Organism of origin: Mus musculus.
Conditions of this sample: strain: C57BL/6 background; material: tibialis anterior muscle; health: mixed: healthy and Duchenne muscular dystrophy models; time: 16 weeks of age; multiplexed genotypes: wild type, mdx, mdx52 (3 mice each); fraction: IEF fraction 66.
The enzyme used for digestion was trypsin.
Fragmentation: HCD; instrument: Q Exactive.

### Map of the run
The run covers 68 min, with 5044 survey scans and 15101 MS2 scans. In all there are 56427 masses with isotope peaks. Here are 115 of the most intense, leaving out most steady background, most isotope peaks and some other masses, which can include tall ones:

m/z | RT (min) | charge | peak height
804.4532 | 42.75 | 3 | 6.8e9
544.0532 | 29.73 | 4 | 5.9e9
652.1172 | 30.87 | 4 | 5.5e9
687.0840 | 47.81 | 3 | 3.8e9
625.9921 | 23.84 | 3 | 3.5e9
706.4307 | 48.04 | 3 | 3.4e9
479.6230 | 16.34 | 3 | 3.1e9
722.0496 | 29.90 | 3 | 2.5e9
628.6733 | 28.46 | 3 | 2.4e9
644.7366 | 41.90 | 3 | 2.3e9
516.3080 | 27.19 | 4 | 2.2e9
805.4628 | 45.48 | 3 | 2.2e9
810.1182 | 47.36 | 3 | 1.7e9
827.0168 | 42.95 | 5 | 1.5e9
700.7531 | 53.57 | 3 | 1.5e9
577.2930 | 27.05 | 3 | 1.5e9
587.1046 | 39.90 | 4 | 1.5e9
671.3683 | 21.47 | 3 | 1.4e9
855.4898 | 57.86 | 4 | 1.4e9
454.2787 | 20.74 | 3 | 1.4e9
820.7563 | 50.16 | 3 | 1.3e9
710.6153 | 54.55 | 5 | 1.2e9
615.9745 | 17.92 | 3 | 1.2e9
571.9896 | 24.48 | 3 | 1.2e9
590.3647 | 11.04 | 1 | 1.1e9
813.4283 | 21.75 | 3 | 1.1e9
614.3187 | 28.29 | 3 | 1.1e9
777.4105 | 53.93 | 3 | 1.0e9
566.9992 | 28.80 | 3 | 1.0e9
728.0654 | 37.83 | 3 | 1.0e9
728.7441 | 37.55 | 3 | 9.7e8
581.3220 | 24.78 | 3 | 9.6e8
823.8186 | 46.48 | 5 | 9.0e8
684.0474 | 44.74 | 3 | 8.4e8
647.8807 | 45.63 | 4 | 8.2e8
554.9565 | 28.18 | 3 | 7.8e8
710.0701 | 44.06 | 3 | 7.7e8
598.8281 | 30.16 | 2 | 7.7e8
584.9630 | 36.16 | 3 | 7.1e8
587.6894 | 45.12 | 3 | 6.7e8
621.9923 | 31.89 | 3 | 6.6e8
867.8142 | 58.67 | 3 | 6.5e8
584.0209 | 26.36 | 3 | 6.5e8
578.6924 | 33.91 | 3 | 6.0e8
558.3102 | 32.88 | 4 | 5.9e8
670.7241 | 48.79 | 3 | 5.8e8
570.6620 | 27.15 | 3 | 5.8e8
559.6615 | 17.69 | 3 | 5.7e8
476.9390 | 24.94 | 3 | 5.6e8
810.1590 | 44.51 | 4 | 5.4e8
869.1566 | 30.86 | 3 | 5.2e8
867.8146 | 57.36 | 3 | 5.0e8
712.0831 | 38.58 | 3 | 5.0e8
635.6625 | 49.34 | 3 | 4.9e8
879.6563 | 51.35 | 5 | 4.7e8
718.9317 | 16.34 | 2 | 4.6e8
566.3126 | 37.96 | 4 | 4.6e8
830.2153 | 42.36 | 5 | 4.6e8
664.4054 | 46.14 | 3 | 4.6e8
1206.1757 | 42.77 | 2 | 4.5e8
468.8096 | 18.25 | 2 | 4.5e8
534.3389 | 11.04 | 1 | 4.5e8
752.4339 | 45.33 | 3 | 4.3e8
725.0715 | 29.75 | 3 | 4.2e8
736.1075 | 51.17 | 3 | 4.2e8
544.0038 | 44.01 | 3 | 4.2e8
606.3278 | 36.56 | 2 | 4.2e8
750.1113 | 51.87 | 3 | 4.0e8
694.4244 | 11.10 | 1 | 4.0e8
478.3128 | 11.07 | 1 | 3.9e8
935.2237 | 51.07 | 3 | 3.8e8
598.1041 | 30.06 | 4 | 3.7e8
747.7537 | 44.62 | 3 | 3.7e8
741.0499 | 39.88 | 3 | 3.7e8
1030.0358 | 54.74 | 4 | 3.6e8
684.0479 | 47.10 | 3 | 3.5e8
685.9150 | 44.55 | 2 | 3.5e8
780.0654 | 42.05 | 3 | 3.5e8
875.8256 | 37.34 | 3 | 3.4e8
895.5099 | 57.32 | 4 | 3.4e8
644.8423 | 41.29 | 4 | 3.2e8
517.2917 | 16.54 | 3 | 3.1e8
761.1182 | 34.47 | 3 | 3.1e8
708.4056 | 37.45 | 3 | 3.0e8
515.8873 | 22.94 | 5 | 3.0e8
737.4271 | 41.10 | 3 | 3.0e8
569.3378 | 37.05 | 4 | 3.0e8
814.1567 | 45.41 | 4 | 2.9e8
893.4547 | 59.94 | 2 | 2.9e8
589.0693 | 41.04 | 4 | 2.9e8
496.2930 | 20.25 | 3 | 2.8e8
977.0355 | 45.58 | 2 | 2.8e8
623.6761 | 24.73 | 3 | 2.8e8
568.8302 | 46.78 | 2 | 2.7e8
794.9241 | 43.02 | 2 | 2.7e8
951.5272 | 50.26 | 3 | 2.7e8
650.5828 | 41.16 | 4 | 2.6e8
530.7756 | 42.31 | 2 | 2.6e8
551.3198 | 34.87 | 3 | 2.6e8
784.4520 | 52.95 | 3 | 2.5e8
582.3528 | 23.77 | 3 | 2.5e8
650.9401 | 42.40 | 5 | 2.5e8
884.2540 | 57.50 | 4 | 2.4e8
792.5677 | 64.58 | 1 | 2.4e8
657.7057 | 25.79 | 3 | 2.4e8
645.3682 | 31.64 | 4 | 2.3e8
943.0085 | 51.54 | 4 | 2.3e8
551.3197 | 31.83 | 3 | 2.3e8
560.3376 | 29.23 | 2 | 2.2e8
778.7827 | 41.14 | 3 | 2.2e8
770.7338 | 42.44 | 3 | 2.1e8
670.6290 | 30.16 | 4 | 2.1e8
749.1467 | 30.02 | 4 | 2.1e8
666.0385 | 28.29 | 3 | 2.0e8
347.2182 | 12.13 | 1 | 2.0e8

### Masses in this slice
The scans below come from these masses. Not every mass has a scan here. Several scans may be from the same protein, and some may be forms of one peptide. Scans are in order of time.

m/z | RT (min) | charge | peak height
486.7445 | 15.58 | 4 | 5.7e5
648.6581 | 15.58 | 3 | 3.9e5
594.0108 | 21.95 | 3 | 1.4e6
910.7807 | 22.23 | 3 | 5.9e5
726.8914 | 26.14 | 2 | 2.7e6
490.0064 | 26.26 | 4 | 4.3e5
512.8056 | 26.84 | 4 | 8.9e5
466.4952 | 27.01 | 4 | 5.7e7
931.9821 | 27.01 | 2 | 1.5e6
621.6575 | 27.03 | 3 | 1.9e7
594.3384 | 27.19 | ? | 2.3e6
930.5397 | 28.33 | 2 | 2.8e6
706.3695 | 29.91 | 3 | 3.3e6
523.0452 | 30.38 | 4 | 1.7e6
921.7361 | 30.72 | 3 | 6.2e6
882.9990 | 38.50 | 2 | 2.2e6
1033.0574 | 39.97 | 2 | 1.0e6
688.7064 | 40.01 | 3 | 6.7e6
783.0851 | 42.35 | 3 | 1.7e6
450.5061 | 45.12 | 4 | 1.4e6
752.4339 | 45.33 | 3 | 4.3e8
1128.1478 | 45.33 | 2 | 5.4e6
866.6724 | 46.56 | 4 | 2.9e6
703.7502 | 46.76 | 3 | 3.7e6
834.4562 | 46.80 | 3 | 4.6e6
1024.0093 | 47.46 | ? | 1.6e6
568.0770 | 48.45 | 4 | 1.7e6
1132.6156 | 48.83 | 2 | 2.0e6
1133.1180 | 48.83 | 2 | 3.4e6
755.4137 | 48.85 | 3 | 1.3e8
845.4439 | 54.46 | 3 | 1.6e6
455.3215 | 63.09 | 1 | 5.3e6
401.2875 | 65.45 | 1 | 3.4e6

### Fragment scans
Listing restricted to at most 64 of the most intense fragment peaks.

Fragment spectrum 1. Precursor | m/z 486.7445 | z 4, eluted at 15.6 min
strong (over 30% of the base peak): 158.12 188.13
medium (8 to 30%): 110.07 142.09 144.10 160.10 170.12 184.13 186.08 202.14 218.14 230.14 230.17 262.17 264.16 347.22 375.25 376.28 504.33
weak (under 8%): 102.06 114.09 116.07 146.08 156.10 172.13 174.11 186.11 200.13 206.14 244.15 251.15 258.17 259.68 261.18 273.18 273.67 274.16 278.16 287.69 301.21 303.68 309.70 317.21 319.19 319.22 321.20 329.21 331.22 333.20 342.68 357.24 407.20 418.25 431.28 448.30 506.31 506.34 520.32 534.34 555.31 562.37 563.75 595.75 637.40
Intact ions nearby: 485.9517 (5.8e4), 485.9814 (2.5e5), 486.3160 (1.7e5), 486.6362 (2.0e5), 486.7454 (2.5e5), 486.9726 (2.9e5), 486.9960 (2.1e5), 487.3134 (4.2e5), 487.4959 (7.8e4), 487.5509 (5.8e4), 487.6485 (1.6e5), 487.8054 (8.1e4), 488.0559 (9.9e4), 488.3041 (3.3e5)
Ranking:
* (tmt)-TSHEEM(ox)DDLHQK(tmt) [very high]
Protein: GRIP and coiled-coil domain-containing protein 2 (Gcc2, Q8CHG3)
Ions assigned: 110.07 is immonium H; 504.33 is y2; 376.28 is y1; 230.17 is cleaved tag; 244.15 is y2-NH3^2; 418.25 is b2; 342.68 is b4^2; 321.20 is y3^2; 102.06 is immonium E; 278.16 is b3^2; 555.31 is b3; 407.20 is b5^2; 595.75 is b8^2

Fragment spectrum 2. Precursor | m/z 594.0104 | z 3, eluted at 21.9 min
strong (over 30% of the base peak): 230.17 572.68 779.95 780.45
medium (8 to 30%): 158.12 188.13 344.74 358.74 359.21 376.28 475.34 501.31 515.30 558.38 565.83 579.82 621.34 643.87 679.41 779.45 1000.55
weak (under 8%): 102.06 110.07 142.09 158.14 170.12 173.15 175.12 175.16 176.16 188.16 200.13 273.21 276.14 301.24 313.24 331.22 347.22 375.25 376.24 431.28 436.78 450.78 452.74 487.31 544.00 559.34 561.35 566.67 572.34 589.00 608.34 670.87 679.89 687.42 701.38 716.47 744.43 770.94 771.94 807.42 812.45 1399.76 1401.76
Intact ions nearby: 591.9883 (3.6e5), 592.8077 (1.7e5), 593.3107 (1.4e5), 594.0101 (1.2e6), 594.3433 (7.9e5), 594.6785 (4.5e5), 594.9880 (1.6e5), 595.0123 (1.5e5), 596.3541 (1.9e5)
Ranking:
* (tmt)-EK(tmt)PSEEM(ox)VK(tmt) [very high]
Protein: Integrator complex subunit 3 (Ints3, Q7TPD0)
Ions assigned: 572.68 is precursor-CH4SO^3; 230.17 is cleaved tag; 376.28 is y1; 579.82 is b6^2; 358.74 is b2^2; 1000.55 is y7-CH4SO; 359.21 is b1; 515.30 is b5^2; 558.38 is y3-CH4SO; 475.34 is y2; 331.22 is a1; 687.42 is y4-CH4SO; 450.78 is b4^2; 716.47 is b2; 102.06 is immonium E

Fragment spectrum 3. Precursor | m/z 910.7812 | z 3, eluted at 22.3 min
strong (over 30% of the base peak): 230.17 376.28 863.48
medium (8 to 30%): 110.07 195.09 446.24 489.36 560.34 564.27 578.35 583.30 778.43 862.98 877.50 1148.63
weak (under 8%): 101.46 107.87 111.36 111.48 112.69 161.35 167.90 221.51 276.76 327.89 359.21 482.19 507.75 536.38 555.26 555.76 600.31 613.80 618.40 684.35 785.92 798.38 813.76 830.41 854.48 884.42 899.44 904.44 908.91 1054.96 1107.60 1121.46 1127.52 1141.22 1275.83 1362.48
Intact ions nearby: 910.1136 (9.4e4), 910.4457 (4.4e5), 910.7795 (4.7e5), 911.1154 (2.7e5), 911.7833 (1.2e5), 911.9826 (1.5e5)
Ranking:
* (tmt)-ESHTGSGQNVSDGHTEVC(cam)EIK(tmt) at M+1 [very high]
Protein: Uncharacterized protein C4orf54 homolog (E0CYV9)
Ions assigned: 376.28 is y1; 230.17 is cleaved tag; 489.36 is y2; 778.43 is y4; 110.07 is immonium H; 446.24 is b2; 877.50 is y5; 564.27 is b9^2; 583.30 is b3; 618.40 is y3; 904.44 is precursor-H2O^3; 555.76 is b9-H2O^2 13C; 613.80 is b10^2; 1107.60 is y7; 1127.52 is b9; 555.26 is b9-H2O^2; 359.21 is b1; 684.35 is b4

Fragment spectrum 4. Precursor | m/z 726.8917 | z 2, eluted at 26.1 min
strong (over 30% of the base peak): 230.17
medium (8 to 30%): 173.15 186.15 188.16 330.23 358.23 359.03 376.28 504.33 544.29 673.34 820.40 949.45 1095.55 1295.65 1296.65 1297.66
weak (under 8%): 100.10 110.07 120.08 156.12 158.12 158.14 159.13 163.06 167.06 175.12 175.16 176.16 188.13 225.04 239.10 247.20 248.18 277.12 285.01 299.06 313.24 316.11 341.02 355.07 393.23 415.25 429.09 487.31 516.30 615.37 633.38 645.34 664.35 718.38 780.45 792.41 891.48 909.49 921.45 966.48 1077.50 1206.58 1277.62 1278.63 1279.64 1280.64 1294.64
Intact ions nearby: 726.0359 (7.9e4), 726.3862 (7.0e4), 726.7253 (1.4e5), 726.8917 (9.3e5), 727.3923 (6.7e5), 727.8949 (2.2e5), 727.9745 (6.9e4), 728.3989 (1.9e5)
Ranking:
* (tmt)-QGEEFEQK(tmt) [very high]
Protein: Adenylate kinase isoenzyme 1 (Ak1, Q9R0Y5)
Ions assigned: 230.17 is cleaved tag; 376.28 is y1; 358.23 is b1; 673.34 is b4; 504.33 is y2; 544.29 is b3; 330.23 is a1; 949.45 is b6; 1095.55 is y7; 820.40 is b5; 516.30 is a3; 633.38 is y3; 415.25 is b2; 1077.50 is b7; 780.45 is y4; 718.38 is precursor-NH3^2; 909.49 is y5; 645.34 is a4; 792.41 is a5; 921.45 is a6; 487.31 is y2-NH3; 615.37 is y3-H2O; 891.48 is y5-H2O; 316.11 is GEE internal; 120.08 is immonium F

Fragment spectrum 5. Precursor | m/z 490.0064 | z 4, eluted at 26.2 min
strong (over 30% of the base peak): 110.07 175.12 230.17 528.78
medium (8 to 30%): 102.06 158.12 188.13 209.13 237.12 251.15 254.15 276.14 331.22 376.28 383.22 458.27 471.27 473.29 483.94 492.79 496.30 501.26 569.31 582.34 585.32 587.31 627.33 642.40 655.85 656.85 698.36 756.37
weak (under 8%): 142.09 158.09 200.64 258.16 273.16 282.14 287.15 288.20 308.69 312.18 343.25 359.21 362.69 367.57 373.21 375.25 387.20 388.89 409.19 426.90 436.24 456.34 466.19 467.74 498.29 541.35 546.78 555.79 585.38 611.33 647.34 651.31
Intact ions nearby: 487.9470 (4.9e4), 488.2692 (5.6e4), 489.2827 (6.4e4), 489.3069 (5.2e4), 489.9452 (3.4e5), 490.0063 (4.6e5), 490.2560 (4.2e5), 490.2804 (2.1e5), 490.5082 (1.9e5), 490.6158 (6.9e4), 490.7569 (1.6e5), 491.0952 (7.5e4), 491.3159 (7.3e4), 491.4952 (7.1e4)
Ranking:
* (tmt)-TPLERDDLHESM(ox)LR [very high]
Protein: Dystonin (Dst, Q91ZU6)
Ions assigned: 528.78 is b7^2; 110.07 is immonium H; 230.17 is cleaved tag; 175.12 is y1; 587.31 is y5-CH4SO; 458.27 is y4-CH4SO; 102.06 is immonium E; 331.22 is b1; 585.32 is b8^2; 756.37 is y12-H2O^2; 471.27 is b6^2; 158.09 is y1-NH3; 651.31 is y5; 436.24 is b9^3; 288.20 is y2; 541.35 is b3

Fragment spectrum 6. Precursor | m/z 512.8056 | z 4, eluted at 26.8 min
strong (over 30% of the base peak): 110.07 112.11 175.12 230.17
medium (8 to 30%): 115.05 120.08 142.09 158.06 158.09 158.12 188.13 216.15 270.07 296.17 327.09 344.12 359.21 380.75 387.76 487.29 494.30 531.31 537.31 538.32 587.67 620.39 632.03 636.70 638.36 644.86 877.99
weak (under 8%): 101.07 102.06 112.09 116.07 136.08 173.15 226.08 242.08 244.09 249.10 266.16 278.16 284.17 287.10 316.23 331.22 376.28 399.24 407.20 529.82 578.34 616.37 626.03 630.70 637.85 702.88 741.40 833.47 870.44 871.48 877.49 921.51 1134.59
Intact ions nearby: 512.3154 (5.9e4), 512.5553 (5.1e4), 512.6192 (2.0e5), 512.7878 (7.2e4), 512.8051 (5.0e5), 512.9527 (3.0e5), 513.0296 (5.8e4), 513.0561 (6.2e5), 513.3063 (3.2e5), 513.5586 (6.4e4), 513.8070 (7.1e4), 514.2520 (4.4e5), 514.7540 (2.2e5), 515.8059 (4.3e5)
Ranking:
* (tmt)-EVGK(tmt)DVSDDK(tmt)LR [low]
Ions assigned: 230.17 is cleaved tag; 175.12 is y1; 359.21 is b1; 494.30 is b5^2; 380.75 is y4^2; 158.09 is y1-NH3; 644.86 is b8^2; 587.67 is b10^3; 531.31 is y7^2; 102.06 is immonium E; 578.34 is b7-H2O^2; 331.22 is a1; 112.09 is immonium R-NH3

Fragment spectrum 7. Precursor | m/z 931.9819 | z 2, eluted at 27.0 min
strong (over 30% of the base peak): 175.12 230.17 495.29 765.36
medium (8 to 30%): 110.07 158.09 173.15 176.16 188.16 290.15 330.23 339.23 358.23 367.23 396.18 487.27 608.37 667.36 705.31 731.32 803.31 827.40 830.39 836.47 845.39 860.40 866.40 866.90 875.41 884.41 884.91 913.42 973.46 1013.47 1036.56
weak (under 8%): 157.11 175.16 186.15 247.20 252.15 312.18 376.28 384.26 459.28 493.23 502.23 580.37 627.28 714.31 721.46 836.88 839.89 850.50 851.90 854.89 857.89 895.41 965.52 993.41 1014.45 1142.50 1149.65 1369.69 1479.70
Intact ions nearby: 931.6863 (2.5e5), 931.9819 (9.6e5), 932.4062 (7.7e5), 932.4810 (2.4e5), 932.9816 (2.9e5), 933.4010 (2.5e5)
Ranking:
* (tmt)-HQLLEADISAHEDR [very high]
Protein: Spectrin alpha chain, non-erythrocytic 1 (Sptan1, P16546)
Ions assigned: 230.17 is cleaved tag; 175.12 is y1; 495.29 is b2; 110.07 is immonium H; 367.23 is b1; 827.40 is y7; 290.15 is y2; 608.37 is b3; 339.23 is a1; 1036.56 is b7; 158.09 is y1-NH3; 1013.47 is y9; 850.50 is b5; 1479.70 is y13-NH3; 721.46 is b4; 714.31 is y6; 1149.65 is b8; 627.28 is y5; 157.11 is y1-H2O; 1142.50 is y10; 580.37 is a3

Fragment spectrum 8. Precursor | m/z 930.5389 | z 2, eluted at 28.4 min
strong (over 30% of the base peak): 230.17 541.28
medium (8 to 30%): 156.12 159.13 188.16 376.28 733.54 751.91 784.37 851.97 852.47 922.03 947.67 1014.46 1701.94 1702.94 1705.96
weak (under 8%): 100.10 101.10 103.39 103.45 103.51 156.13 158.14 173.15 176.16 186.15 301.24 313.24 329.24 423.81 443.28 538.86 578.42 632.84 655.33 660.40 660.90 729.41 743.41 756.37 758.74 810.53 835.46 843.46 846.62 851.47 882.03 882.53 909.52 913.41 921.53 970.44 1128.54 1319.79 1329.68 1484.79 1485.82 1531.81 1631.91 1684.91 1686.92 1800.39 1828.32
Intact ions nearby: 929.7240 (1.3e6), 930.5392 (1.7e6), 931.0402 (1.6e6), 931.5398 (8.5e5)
Ranking:
* (tmt)-VD(-h2o)DNEETIK(tmt)K(tmt) [low]
* (tmt)-VDD(-h2o)NEETIK(tmt)K(tmt) [low]
Protein: Adenylate kinase isoenzyme 1 (Ak1, Q9R0Y5)
Ions assigned, assuming the first: 230.17 is cleaved tag; 541.28 is b3; 733.54 is y2; 376.28 is y1; 922.03 is precursor-NH3^2; 947.67 is y4; 784.37 is b5; 1014.46 is b7; 329.24 is b1; 1319.79 is y7; 913.41 is b6; 921.53 is precursor-H2O^2; 756.37 is a5; 301.24 is a1; 660.90 is y7^2 13C; 660.40 is y7^2; 655.33 is b4; 538.86 is y5^2; 1484.79 is b9; 846.62 is y3

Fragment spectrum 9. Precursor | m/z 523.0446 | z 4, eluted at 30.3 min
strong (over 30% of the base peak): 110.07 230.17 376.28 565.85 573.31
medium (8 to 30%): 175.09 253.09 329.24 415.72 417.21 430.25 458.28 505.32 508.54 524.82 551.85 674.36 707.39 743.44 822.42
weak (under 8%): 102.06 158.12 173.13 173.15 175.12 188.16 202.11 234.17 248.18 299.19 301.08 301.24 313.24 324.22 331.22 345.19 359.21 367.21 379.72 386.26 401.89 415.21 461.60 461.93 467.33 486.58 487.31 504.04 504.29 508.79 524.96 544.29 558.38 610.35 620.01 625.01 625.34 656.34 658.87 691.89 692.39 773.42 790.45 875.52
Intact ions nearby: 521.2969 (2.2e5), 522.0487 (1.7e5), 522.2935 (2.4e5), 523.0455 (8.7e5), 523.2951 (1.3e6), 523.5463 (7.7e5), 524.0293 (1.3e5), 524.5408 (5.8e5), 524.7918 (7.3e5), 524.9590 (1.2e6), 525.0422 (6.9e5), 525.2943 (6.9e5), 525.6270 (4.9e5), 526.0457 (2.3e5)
Ranking:
* (tmt)-VEDTVK(tmt)HDW(ox)EK(tmt) [high]
Protein: Thioredoxin reductase 1, cytoplasmic (Txnrd1, Q9JMH6)
Ions assigned: 230.17 is cleaved tag; 110.07 is immonium H; 376.28 is y1; 573.31 is b3; 565.85 is b6^2; 505.32 is y2; 707.39 is y3; 674.36 is b4; 822.42 is y4; 253.09 is HD internal; 329.24 is b1; 458.28 is b2; 301.24 is a1; 461.93 is b8^3 13C; 487.31 is y2-H2O; 692.39 is b8^2 13C; 610.35 is K(tmt)HD internal; 461.60 is b8^3; 656.34 is b4-H2O; 558.38 is TVK(tmt) internal; 691.89 is b8^2; 773.42 is b5; 345.19 is y3-H2O^2; 658.87 is y6^2; 102.06 is immonium E

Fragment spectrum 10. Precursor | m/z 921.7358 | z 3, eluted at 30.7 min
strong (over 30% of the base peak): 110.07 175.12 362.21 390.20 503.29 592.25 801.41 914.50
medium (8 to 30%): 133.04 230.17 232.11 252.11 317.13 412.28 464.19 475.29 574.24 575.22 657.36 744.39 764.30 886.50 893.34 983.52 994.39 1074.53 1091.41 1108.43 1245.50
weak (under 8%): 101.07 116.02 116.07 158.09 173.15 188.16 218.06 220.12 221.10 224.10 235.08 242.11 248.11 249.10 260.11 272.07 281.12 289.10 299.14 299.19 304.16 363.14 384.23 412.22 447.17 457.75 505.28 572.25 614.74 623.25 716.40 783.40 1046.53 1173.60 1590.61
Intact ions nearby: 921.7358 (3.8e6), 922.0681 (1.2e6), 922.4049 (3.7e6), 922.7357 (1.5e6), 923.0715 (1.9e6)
Ranking:
* (tmt)-C(cam)LPGSGIC(cam)VGC(cam)QHNTEGDQC(cam)ER [very high]
Protein: Laminin subunit alpha-5 (Lama5, Q61001)
Ions assigned: 390.20 is b1; 503.29 is b2; 592.25 is y4; 801.41 is b6; 110.07 is immonium H; 914.50 is b7; 362.21 is a1; 175.12 is y1; 475.29 is a2; 764.30 is y6; 230.17 is cleaved tag; 133.04 is immonium C(cam); 994.39 is y8; 1108.43 is y9; 1074.53 is b8; 744.39 is b5; 574.24 is y4-H2O; 252.11 is HN internal; 1245.50 is y10; 575.22 is y4-NH3; 886.50 is a7; 893.34 is y7; 1091.41 is y9-NH3; 232.11 is C(cam)V-CO internal; 657.36 is b4; 464.19 is y3; 317.13 is C(cam)VG internal; 299.14 is PGSG internal; 289.10 is C(cam)Q internal; 260.11 is C(cam)V internal; 218.06 is GC(cam) internal; 158.09 is y1-NH3; 783.40 is b6-H2O; 304.16 is y2; 1046.53 is a8; 1173.60 is b9; 572.25 is PGSGIC(cam) internal; 716.40 is a5; 224.10 is PGS-H2O internal; 412.22 is PGSGI internal; 623.25 is y10^2; 1590.61 is y13; 242.11 is PGS internal; 101.07 is immonium Q; 614.74 is y10-NH3^2

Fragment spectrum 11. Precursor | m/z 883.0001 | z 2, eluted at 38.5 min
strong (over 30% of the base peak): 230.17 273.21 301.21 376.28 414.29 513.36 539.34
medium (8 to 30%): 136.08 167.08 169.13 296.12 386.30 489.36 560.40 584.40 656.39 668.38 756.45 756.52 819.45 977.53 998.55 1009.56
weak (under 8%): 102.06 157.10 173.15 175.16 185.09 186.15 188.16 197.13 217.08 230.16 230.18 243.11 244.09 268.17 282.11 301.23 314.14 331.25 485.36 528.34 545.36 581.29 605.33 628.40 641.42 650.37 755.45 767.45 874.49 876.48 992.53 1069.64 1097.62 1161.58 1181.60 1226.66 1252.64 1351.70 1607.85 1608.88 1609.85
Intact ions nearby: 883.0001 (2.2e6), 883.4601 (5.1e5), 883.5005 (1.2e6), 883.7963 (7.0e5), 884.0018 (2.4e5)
Ranking:
* (tmt)-AIVAGDQNVEYK(tmt) [very high]
Protein: Four and a half LIM domains protein 1 (Fhl1, P97447)
Ions assigned: 230.17 is cleaved tag; 301.21 is b1; 414.29 is b2; 376.28 is y1; 513.36 is b3; 273.21 is a1; 539.34 is y2; 756.45 is b6; 668.38 is y3; 386.30 is a2; 584.40 is b4; 136.08 is immonium Y; 1009.56 is y6; 998.55 is b8; 485.36 is a3; 992.53 is y6-NH3; 1252.64 is y9; 1351.70 is y10; 767.45 is y4; 1181.60 is y8; 641.42 is b5; 1226.66 is b10; 102.06 is immonium E; 1097.62 is b9; 874.49 is precursor-NH3^2; 243.11 is QN internal; 244.09 is DQ internal; 650.37 is y3-H2O

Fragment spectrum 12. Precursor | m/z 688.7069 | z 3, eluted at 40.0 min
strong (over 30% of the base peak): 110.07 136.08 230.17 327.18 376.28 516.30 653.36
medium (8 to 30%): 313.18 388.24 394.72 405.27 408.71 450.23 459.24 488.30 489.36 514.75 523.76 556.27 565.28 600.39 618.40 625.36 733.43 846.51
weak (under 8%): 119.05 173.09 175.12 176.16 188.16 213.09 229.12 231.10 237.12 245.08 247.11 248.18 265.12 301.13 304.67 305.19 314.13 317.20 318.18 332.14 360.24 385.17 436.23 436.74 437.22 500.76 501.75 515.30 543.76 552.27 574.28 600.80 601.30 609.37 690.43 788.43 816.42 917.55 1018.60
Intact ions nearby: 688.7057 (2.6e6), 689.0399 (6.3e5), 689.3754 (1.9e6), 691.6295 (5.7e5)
Ranking:
* (tmt)-SAQHYTETALDEIK(tmt) [very high]
Protein: SRSF protein kinase 2 (Srpk2, O54781)
Ions assigned: 516.30 is b3; 110.07 is immonium H; 327.18 is b4^2; 376.28 is y1; 653.36 is b4; 136.08 is immonium Y; 230.17 is cleaved tag; 565.28 is b8-H2O^2; 618.40 is y3; 489.36 is y2; 450.23 is b6-H2O^2; 408.71 is b5^2; 733.43 is y4; 388.24 is b2; 459.24 is b6^2; 625.36 is a4; 488.30 is a3; 846.51 is y5; 514.75 is b7-H2O^2; 600.39 is y3-H2O; 523.76 is b7^2; 317.20 is b1; 816.42 is b5; 601.30 is b9-H2O^2 13C; 917.55 is y6; 265.12 is YT internal; 314.13 is TET-H2O internal; 301.13 is HY internal; 574.28 is b8^2; 600.80 is b9-H2O^2; 247.11 is YT-H2O internal; 213.09 is TE-H2O internal; 360.24 is a2; 231.10 is TE internal; 173.09 is TA internal; 788.43 is a5; 318.18 is b4-H2O^2; 245.08 is DE internal; 237.12 is YT-CO internal; 1018.60 is y7; 229.12 is LD internal; 332.14 is TET internal

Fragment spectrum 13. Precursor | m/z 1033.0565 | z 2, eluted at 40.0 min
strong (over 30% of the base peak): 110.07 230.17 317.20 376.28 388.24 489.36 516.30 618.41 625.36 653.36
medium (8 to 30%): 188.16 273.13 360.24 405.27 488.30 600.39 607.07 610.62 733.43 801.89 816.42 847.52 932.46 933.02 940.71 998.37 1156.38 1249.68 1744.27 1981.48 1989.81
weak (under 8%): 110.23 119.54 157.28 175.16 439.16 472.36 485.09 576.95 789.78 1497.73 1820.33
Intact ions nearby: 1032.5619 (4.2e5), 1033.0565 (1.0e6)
Ranking:
* (tmt)-SAQHYTETALDEIK(tmt) at M+1 [very high]
Protein: SRSF protein kinase 2 (Srpk2, O54781)
Ions assigned: 376.28 is y1; 230.17 is cleaved tag; 516.30 is b3; 618.41 is y3; 653.36 is b4; 388.24 is b2; 625.36 is a4; 489.36 is y2; 317.20 is b1; 110.07 is immonium H; 360.24 is a2; 816.42 is b5; 488.30 is a3; 733.43 is y4; 600.39 is y3-H2O

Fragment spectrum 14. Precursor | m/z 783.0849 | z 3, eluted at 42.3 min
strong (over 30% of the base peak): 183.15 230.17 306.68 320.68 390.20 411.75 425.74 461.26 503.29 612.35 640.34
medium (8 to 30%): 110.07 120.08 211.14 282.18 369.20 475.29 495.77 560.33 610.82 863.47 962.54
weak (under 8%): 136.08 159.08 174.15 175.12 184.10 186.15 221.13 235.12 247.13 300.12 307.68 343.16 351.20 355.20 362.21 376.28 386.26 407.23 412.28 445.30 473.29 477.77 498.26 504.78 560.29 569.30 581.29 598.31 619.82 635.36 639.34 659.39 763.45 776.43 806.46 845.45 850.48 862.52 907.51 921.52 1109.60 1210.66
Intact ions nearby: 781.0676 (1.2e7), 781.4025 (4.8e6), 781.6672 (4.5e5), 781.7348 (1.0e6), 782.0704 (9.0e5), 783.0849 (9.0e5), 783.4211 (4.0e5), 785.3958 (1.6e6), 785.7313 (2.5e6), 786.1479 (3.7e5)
Ranking:
* (tmt)-C(cam)LHPLASETFVSK(succ)DGK(tmt) [high]
Protein: Four and a half LIM domains protein 1 (Fhl1, P97447)
Ions assigned: 640.34 is b3; 320.68 is b3^2; 503.29 is b2; 230.17 is cleaved tag; 390.20 is b1; 612.35 is a3; 425.74 is b5^2; 183.15 is PL-CO internal; 461.26 is b6^2; 863.47 is y5; 110.07 is immonium H; 610.82 is b9-H2O^2; 369.20 is b4^2; 211.14 is PL internal; 495.77 is b7-H2O^2; 962.54 is y6; 282.18 is PLA internal; 475.29 is a2; 120.08 is immonium F; 362.21 is a1; 1109.60 is y7; 376.28 is y1; 504.78 is b7^2; 776.43 is y4; 569.30 is b8^2; 560.29 is b8-H2O^2; 235.12 is HP internal; 619.82 is b9^2; 850.48 is b5; 1210.66 is y8; 845.45 is y5-H2O; 498.26 is PLASE internal; 921.52 is b6; 159.08 is AS internal

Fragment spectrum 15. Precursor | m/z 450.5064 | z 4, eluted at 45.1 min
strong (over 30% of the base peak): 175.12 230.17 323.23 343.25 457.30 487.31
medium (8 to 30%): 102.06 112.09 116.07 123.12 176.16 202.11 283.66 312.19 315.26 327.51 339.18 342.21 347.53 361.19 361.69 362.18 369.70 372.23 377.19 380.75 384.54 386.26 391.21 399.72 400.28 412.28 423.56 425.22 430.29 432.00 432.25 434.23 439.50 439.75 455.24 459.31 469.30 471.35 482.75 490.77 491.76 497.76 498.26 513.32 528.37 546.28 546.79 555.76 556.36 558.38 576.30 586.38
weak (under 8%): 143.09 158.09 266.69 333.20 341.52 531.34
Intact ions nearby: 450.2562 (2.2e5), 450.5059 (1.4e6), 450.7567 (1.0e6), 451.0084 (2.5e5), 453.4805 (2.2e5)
Ranking:
* (tmt)-ISTVELEDLK(tmt)R + a calcium ion in place of two protons (+37.947 Da) (site open) [high]
Protein: Asporin (Aspn, Q99MQ4)
Ions assigned: 230.17 is cleaved tag; 323.23 is y3^2; 175.12 is y1; 343.25 is b1; 430.29 is b2; 315.26 is a1; 102.06 is immonium E; 372.23 is y4-NH3^2; 347.53 is y6^3; 112.09 is immonium R-NH3; 412.28 is b2-H2O; 586.38 is DLK(tmt) internal; 380.75 is y4^2; 576.30 is y7-H2O^2; 513.32 is b3-H2O; 455.24 is y5-H2O^2; 423.56 is y8^3; 266.69 is y2^2; 531.34 is b3; 158.09 is y1-NH3

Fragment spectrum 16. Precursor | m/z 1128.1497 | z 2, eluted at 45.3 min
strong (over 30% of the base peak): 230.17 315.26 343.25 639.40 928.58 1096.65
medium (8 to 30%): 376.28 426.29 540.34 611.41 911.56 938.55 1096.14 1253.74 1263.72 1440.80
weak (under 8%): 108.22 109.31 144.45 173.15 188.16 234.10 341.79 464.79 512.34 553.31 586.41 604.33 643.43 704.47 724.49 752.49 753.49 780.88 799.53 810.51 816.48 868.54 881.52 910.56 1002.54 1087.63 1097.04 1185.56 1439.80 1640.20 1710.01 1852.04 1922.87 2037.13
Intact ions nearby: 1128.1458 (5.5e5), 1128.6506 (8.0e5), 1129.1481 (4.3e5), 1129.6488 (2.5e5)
Ranking:
* (tmt)-IM(ox)NVIGEPIDERGPIK(tmt) [very high]
Protein: ATP synthase F(1) complex catalytic subunit beta, mitochondrial (Atp5f1b, P56480)
Ions assigned: 230.17 is cleaved tag; 928.58 is y6; 343.25 is b1; 639.40 is b4-CH4SO; 315.26 is a1; 540.34 is b3-CH4SO; 376.28 is y1; 426.29 is b2-CH4SO; 1096.14 is precursor-CH4SO^2; 938.55 is b7-CH4SO; 1253.74 is y9; 1263.72 is b10-CH4SO; 643.43 is y4; 752.49 is b5-CH4SO; 910.56 is y6-H2O; 586.41 is y3; 1439.80 is y11; 1002.54 is b7; 604.33 is b3; 799.53 is y5; 816.48 is b5

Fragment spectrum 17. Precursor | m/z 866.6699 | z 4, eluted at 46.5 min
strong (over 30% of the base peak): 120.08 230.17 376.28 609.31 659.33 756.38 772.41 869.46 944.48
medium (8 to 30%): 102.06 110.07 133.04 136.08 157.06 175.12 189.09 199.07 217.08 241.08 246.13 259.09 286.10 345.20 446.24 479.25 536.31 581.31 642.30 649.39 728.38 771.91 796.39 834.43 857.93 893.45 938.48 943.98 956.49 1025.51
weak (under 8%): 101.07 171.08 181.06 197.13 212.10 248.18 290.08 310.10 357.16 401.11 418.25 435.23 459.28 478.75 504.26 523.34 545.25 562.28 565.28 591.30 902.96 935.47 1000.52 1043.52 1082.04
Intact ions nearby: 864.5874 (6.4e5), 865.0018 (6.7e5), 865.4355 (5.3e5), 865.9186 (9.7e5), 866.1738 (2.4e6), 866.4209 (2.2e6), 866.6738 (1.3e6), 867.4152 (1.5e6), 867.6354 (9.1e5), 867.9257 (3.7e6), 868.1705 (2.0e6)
Ranking:
* (tmt)-DTYFLSSEEC(cam)ITAGDFQNK(tmt)HPNIC(cam)R at M+3 [high]
Protein: Nuclear protein localization protein 4 homolog (Nploc4, P60670)
Ions assigned: 756.38 is b4; 609.31 is b3; 230.17 is cleaved tag; 120.08 is immonium F; 869.46 is b5; 659.33 is y5; 944.48 is y14^2 13C; 772.41 is y10^2 13C; 110.07 is immonium H; 771.91 is y10^2; 133.04 is immonium C(cam); 857.93 is y12^2; 728.38 is a4; 446.24 is b2; 102.06 is immonium E; 943.98 is y14^2; 217.08 is SE internal; 956.49 is b6; 241.08 is EE-H2O internal; 175.12 is y1; 199.07 is SE-H2O internal; 581.31 is a3; 893.45 is y13^2; 345.20 is b1; 938.48 is b6-H2O; 1025.51 is b7-H2O; 642.30 is y5-NH3; 259.09 is EE internal; 136.08 is immonium Y; 189.09 is SE-CO internal; 796.39 is y6; 290.08 is EC(cam) internal; 591.30 is b3-H2O; 1043.52 is b7; 1000.52 is y15^2; 101.07 is immonium Q; 935.47 is y14-NH3^2; 212.10 is PN internal; 562.28 is y4; 418.25 is a2; 545.25 is y4-NH3

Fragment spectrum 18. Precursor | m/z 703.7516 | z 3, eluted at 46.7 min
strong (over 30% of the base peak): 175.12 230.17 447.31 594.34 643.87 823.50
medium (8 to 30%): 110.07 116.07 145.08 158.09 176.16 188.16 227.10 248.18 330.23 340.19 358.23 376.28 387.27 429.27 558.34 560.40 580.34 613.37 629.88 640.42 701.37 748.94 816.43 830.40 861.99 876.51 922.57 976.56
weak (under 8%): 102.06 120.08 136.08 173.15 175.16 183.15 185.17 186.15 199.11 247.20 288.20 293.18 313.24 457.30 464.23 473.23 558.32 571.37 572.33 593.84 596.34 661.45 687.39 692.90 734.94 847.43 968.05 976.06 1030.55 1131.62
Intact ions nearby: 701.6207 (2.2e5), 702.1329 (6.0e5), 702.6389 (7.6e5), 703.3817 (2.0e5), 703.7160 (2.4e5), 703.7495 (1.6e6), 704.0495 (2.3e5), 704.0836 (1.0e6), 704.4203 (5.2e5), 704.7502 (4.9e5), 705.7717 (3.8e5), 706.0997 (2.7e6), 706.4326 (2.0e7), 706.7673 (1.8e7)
Ranking:
* (tmt)-QAE(me)EEK(tmt)VPLPELVR [moderate]
* (tmt)-QAEE(me)EK(tmt)VPLPELVR [very low]
Protein: Ubiquitin carboxyl-terminal hydrolase 5 (Usp5, P56399)
Ions assigned, assuming the first: 230.17 is cleaved tag; 175.12 is y1; 594.34 is b6^2; 823.50 is y7; 643.87 is b7^2; 358.23 is b1; 748.94 is b9^2; 387.27 is y3; 340.19 is LPE internal; 613.37 is y5; 227.10 is PE internal; 429.27 is b2; 330.23 is a1; 830.40 is b5; 861.99 is b11^2; 701.37 is b4; 876.51 is y13^2; 158.09 is y1-NH3; 922.57 is y8; 640.42 is y9^2; 596.34 is y5-NH3; 572.33 is b3; 102.06 is immonium E; 199.11 is PE-CO internal

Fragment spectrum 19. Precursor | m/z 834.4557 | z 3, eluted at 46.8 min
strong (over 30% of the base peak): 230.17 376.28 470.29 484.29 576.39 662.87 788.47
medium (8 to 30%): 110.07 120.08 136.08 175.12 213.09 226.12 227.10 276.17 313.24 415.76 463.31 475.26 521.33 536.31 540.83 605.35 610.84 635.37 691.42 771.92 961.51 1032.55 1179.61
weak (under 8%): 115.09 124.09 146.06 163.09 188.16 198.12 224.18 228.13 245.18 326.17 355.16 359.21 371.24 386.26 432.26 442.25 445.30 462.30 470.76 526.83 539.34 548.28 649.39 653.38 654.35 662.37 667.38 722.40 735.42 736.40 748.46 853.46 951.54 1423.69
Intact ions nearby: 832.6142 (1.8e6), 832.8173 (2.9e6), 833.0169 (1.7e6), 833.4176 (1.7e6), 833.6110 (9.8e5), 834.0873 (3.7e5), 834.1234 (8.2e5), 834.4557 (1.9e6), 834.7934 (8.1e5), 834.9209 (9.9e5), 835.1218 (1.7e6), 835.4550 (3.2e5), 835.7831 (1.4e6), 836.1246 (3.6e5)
Ranking:
* (tmt)-EK(tmt)NHIEDFAPEVAWVTR at M+2 [very high]
Protein: Bifunctional glutamate/proline--tRNA ligase (Eprs1, Q8CGC7)
Ions assigned: 230.17 is cleaved tag; 662.87 is b7^2; 484.29 is b4^2; 961.51 is b13-NH3^2; 120.08 is immonium F; 110.07 is immonium H; 540.83 is b5^2; 175.12 is y1; 415.76 is b3^2; 605.35 is b6^2; 771.92 is b9^2; 736.40 is b8^2; 326.17 is PEV internal; 359.21 is b1

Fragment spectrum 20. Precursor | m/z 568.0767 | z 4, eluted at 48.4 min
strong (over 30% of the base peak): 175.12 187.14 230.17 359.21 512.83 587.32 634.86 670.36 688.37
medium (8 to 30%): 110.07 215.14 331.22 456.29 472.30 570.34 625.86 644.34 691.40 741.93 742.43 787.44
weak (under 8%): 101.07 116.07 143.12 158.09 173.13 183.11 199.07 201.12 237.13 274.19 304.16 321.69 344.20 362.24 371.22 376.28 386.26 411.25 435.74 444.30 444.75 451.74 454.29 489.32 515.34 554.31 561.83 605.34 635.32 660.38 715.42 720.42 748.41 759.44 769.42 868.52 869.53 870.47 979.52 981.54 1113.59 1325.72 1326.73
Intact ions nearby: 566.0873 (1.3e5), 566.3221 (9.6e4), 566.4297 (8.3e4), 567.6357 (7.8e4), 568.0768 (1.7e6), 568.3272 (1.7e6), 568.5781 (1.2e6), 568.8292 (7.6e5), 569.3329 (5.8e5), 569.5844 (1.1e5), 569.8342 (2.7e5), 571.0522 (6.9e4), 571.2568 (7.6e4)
Ranking:
* (tmt)-ELDTVTLEDIK(tmt)E(me)HVR [high]
Protein: 26S proteasome non-ATPase regulatory subunit 3 (Psmd3, P14685)
Ions assigned: 587.32 is b3; 688.37 is b4; 512.83 is y6^2; 175.12 is y1; 187.14 is TL-CO internal; 634.86 is y8^2; 230.17 is cleaved tag; 670.36 is b4-H2O; 359.21 is b1; 742.43 is y10^2 13C; 570.34 is y7^2; 741.93 is y10^2; 472.30 is b2; 691.40 is y9^2; 110.07 is immonium H; 787.44 is b5; 456.29 is y5^2; 215.14 is TL internal; 625.86 is y8-H2O^2; 331.22 is a1; 660.38 is a4; 411.25 is y3; 201.12 is TV internal; 173.13 is TV-CO internal; 870.47 is b6-H2O; 274.19 is y2; 554.31 is y4; 158.09 is y1-NH3; 769.42 is b5-H2O; 454.29 is b2-H2O; 237.13 is HV internal; 715.42 is EDIK(tmt) internal; 561.83 is y7-NH3^2; 183.11 is TV-H2O internal; 444.30 is a2; 759.44 is a5

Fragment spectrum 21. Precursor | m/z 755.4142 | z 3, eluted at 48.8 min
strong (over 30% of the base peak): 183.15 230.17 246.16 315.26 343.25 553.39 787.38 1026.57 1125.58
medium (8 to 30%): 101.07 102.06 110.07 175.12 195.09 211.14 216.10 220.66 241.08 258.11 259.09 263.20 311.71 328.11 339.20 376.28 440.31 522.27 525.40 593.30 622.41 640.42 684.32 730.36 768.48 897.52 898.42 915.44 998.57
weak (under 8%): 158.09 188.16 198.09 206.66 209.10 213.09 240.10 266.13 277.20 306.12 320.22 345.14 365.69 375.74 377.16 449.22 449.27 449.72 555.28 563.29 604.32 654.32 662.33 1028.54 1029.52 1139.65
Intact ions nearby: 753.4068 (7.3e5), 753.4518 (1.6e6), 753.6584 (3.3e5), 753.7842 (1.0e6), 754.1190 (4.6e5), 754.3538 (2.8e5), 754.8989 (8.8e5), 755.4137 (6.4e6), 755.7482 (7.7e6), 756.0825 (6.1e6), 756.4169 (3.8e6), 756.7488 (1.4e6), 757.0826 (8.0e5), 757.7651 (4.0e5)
Ranking:
* (tmt)-IPLSQEEIPLQGHAFEAR [very high]
Protein: Methylcrotonoyl-CoA carboxylase subunit alpha, mitochondrial (Mccc1, Q99MR8)
Ions assigned: 343.25 is b1; 230.17 is cleaved tag; 553.39 is b3; 246.16 is y2; 1125.58 is y10; 183.15 is PL-CO internal; 1026.57 is b7; 315.26 is a1; 787.38 is y7; 241.08 is EE-H2O internal; 640.42 is b4; 110.07 is immonium H; 102.06 is immonium E; 768.48 is b5; 175.12 is y1; 593.30 is y5; 211.14 is PL internal; 897.52 is b6; 915.44 is y8; 216.10 is SQ internal; 622.41 is b4-H2O; 259.09 is EE internal; 101.07 is immonium Q; 522.27 is y4; 898.42 is y8-NH3; 730.36 is y6; 258.11 is QE internal; 684.32 is PLSQEE internal; 339.20 is PLQ internal; 195.09 is GH internal; 440.31 is b2; 525.40 is a3; 998.57 is a7; 198.09 is SQ-H2O internal; 563.29 is y10^2; 449.72 is y8-NH3^2; 158.09 is y1-NH3; 555.28 is PLSQE internal; 266.13 is GHA internal; 345.14 is SQE internal; 449.22 is y8-H2O^2; 1139.65 is b8; 604.32 is PLQGHA internal; 365.69 is y6^2; 240.10 is QE-H2O internal; 209.10 is HA internal

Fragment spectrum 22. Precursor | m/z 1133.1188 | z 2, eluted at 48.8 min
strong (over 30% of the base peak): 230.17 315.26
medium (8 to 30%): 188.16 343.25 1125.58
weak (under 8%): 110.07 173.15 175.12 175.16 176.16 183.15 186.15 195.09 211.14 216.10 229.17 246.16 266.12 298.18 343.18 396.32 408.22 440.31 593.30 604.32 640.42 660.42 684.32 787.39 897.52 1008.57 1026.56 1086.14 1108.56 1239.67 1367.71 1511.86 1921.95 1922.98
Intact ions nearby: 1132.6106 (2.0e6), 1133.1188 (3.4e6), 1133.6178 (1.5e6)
Ranking:
* (tmt)-IPLSQEEIPLQGHAFEAR at M+1 [very high]
Protein: Methylcrotonoyl-CoA carboxylase subunit alpha, mitochondrial (Mccc1, Q99MR8)
Ions assigned: 230.17 is cleaved tag; 315.26 is a1; 343.25 is b1; 1125.58 is y10; 246.16 is y2; 175.12 is y1; 684.32 is PLSQEE internal; 1026.56 is b7; 110.07 is immonium H; 787.39 is y7; 298.18 is PLS internal; 266.12 is GHA internal; 593.30 is y5; 640.42 is b4; 440.31 is b2; 604.32 is PLQGHA internal; 897.52 is b6; 1367.71 is y12; 1108.56 is y10-NH3

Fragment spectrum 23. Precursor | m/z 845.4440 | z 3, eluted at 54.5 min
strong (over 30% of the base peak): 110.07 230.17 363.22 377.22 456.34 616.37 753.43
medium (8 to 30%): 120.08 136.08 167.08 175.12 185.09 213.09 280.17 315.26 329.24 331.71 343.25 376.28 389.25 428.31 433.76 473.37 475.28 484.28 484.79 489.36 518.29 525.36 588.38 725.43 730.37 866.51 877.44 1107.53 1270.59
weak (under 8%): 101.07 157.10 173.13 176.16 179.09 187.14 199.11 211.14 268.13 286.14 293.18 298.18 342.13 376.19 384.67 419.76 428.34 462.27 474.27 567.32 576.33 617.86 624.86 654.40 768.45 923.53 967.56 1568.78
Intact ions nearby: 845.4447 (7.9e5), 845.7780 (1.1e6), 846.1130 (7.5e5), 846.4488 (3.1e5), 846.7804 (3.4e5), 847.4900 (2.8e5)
Ranking:
* (tmt)-LLC(cam)HLTPSIYTEFPDETLR [very high]
Protein: Integrator complex subunit 3 (Ints3, Q7TPD0)
Ions assigned: 110.07 is immonium H; 616.37 is b3; 230.17 is cleaved tag; 377.22 is b4^2; 753.43 is b4; 456.34 is b2; 518.29 is y4; 343.25 is b1; 175.12 is y1; 120.08 is immonium F; 185.09 is PS internal; 484.79 is b6^2 13C; 730.37 is y6; 484.28 is b6^2; 136.08 is immonium Y; 167.08 is PS-H2O internal; 588.38 is a3; 280.17 is PSI-H2O internal; 725.43 is a4; 877.44 is y7; 433.76 is b5^2; 866.51 is b5; 1107.53 is y9; 475.28 is b6-H2O^2; 1270.59 is y10; 315.26 is a1; 389.25 is y3; 213.09 is PD internal; 157.10 is PS-CO internal; 199.11 is TP internal; 967.56 is b6; 576.33 is b8^2; 567.32 is b8-H2O^2; 268.13 is TPS-H2O internal; 428.34 is a2; 298.18 is PSI internal; 342.13 is PDE internal; 286.14 is TPS internal

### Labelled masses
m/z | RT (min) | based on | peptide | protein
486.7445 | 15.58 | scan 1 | (tmt)-TSHEEM(ox)DDLHQK(tmt) | Gcc2
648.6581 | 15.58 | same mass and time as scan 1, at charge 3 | (tmt)-TSHEEM(ox)DDLHQK(tmt) | Gcc2
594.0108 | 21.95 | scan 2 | (tmt)-EK(tmt)PSEEM(ox)VK(tmt) | Ints3
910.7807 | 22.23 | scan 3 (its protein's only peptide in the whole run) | (tmt)-ESHTGSGQNVSDGHTEVC(cam)EIK(tmt) at M+1 | Uncharacterized protein C4orf54 homolog (E0CYV9) (rests on one peptide)
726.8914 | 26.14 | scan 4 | (tmt)-QGEEFEQK(tmt) | Ak1
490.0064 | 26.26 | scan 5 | (tmt)-TPLERDDLHESM(ox)LR | Dst
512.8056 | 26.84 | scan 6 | (tmt)-EVGK(tmt)DVSDDK(tmt)LR (only a guess) | -
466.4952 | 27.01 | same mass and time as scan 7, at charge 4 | (tmt)-HQLLEADISAHEDR | Sptan1
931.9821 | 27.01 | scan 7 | (tmt)-HQLLEADISAHEDR | Sptan1
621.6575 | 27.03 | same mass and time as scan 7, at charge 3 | (tmt)-HQLLEADISAHEDR | Sptan1
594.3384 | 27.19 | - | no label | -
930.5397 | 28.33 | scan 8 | (tmt)-VD(-h2o)DNEETIK(tmt)K(tmt) (site uncertain) | Ak1
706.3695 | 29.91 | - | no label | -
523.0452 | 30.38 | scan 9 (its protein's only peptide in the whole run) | (tmt)-VEDTVK(tmt)HDW(ox)EK(tmt) | Txnrd1 (rests on one peptide)
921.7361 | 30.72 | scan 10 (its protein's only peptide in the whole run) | (tmt)-C(cam)LPGSGIC(cam)VGC(cam)QHNTEGDQC(cam)ER | Lama5 (rests on one peptide)
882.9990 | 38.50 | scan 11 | (tmt)-AIVAGDQNVEYK(tmt) | Fhl1
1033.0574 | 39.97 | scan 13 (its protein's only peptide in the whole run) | (tmt)-SAQHYTETALDEIK(tmt) at M+1 | Srpk2 (rests on one peptide)
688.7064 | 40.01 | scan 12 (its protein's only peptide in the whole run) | (tmt)-SAQHYTETALDEIK(tmt) | Srpk2 (rests on one peptide)
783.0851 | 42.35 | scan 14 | (tmt)-C(cam)LHPLASETFVSK(succ)DGK(tmt) | Fhl1
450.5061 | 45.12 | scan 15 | (tmt)-ISTVELEDLK(tmt)R with a calcium ion in place of two protons (+37.947 Da) (unlocalised) | Aspn
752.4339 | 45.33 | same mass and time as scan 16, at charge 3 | (tmt)-IM(ox)NVIGEPIDERGPIK(tmt) | Atp5f1b
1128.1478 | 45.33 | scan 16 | (tmt)-IM(ox)NVIGEPIDERGPIK(tmt) | Atp5f1b
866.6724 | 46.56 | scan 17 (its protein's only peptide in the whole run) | (tmt)-DTYFLSSEEC(cam)ITAGDFQNK(tmt)HPNIC(cam)R at M+3 | Nploc4 (rests on one peptide)
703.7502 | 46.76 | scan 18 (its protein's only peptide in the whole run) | (tmt)-QAE(me)EEK(tmt)VPLPELVR (site uncertain) | Usp5 (rests on one peptide)
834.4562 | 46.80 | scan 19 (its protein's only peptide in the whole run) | (tmt)-EK(tmt)NHIEDFAPEVAWVTR at M+2 | Eprs1 (rests on one peptide)
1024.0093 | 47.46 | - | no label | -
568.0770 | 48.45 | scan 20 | (tmt)-ELDTVTLEDIK(tmt)E(me)HVR | Psmd3
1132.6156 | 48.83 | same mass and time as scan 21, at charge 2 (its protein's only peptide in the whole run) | (tmt)-IPLSQEEIPLQGHAFEAR | Mccc1 (rests on one peptide)
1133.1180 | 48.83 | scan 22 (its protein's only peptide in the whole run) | (tmt)-IPLSQEEIPLQGHAFEAR at M+1 | Mccc1 (rests on one peptide)
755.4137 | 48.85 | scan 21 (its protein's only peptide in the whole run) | (tmt)-IPLSQEEIPLQGHAFEAR | Mccc1 (rests on one peptide)
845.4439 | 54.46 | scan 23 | (tmt)-LLC(cam)HLTPSIYTEFPDETLR | Ints3
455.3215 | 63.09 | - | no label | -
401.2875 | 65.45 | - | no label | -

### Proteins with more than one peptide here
- Scans 2 and 23: 2 peptides of Integrator complex subunit 3 (Ints3, Q7TPD0). These scans cover residues 736-754 and 849-857 of its 1041 residues.
- Scans 4 and 8: 2 peptides of Adenylate kinase isoenzyme 1 (Ak1, Q9R0Y5). These scans cover residues 101-108 and 139-148 of its 194 residues.
- Scans 11 and 14: 2 peptides of Four and a half LIM domains protein 1 (Fhl1, P97447). These scans cover residues 71-86 and 107-118 of its 280 residues.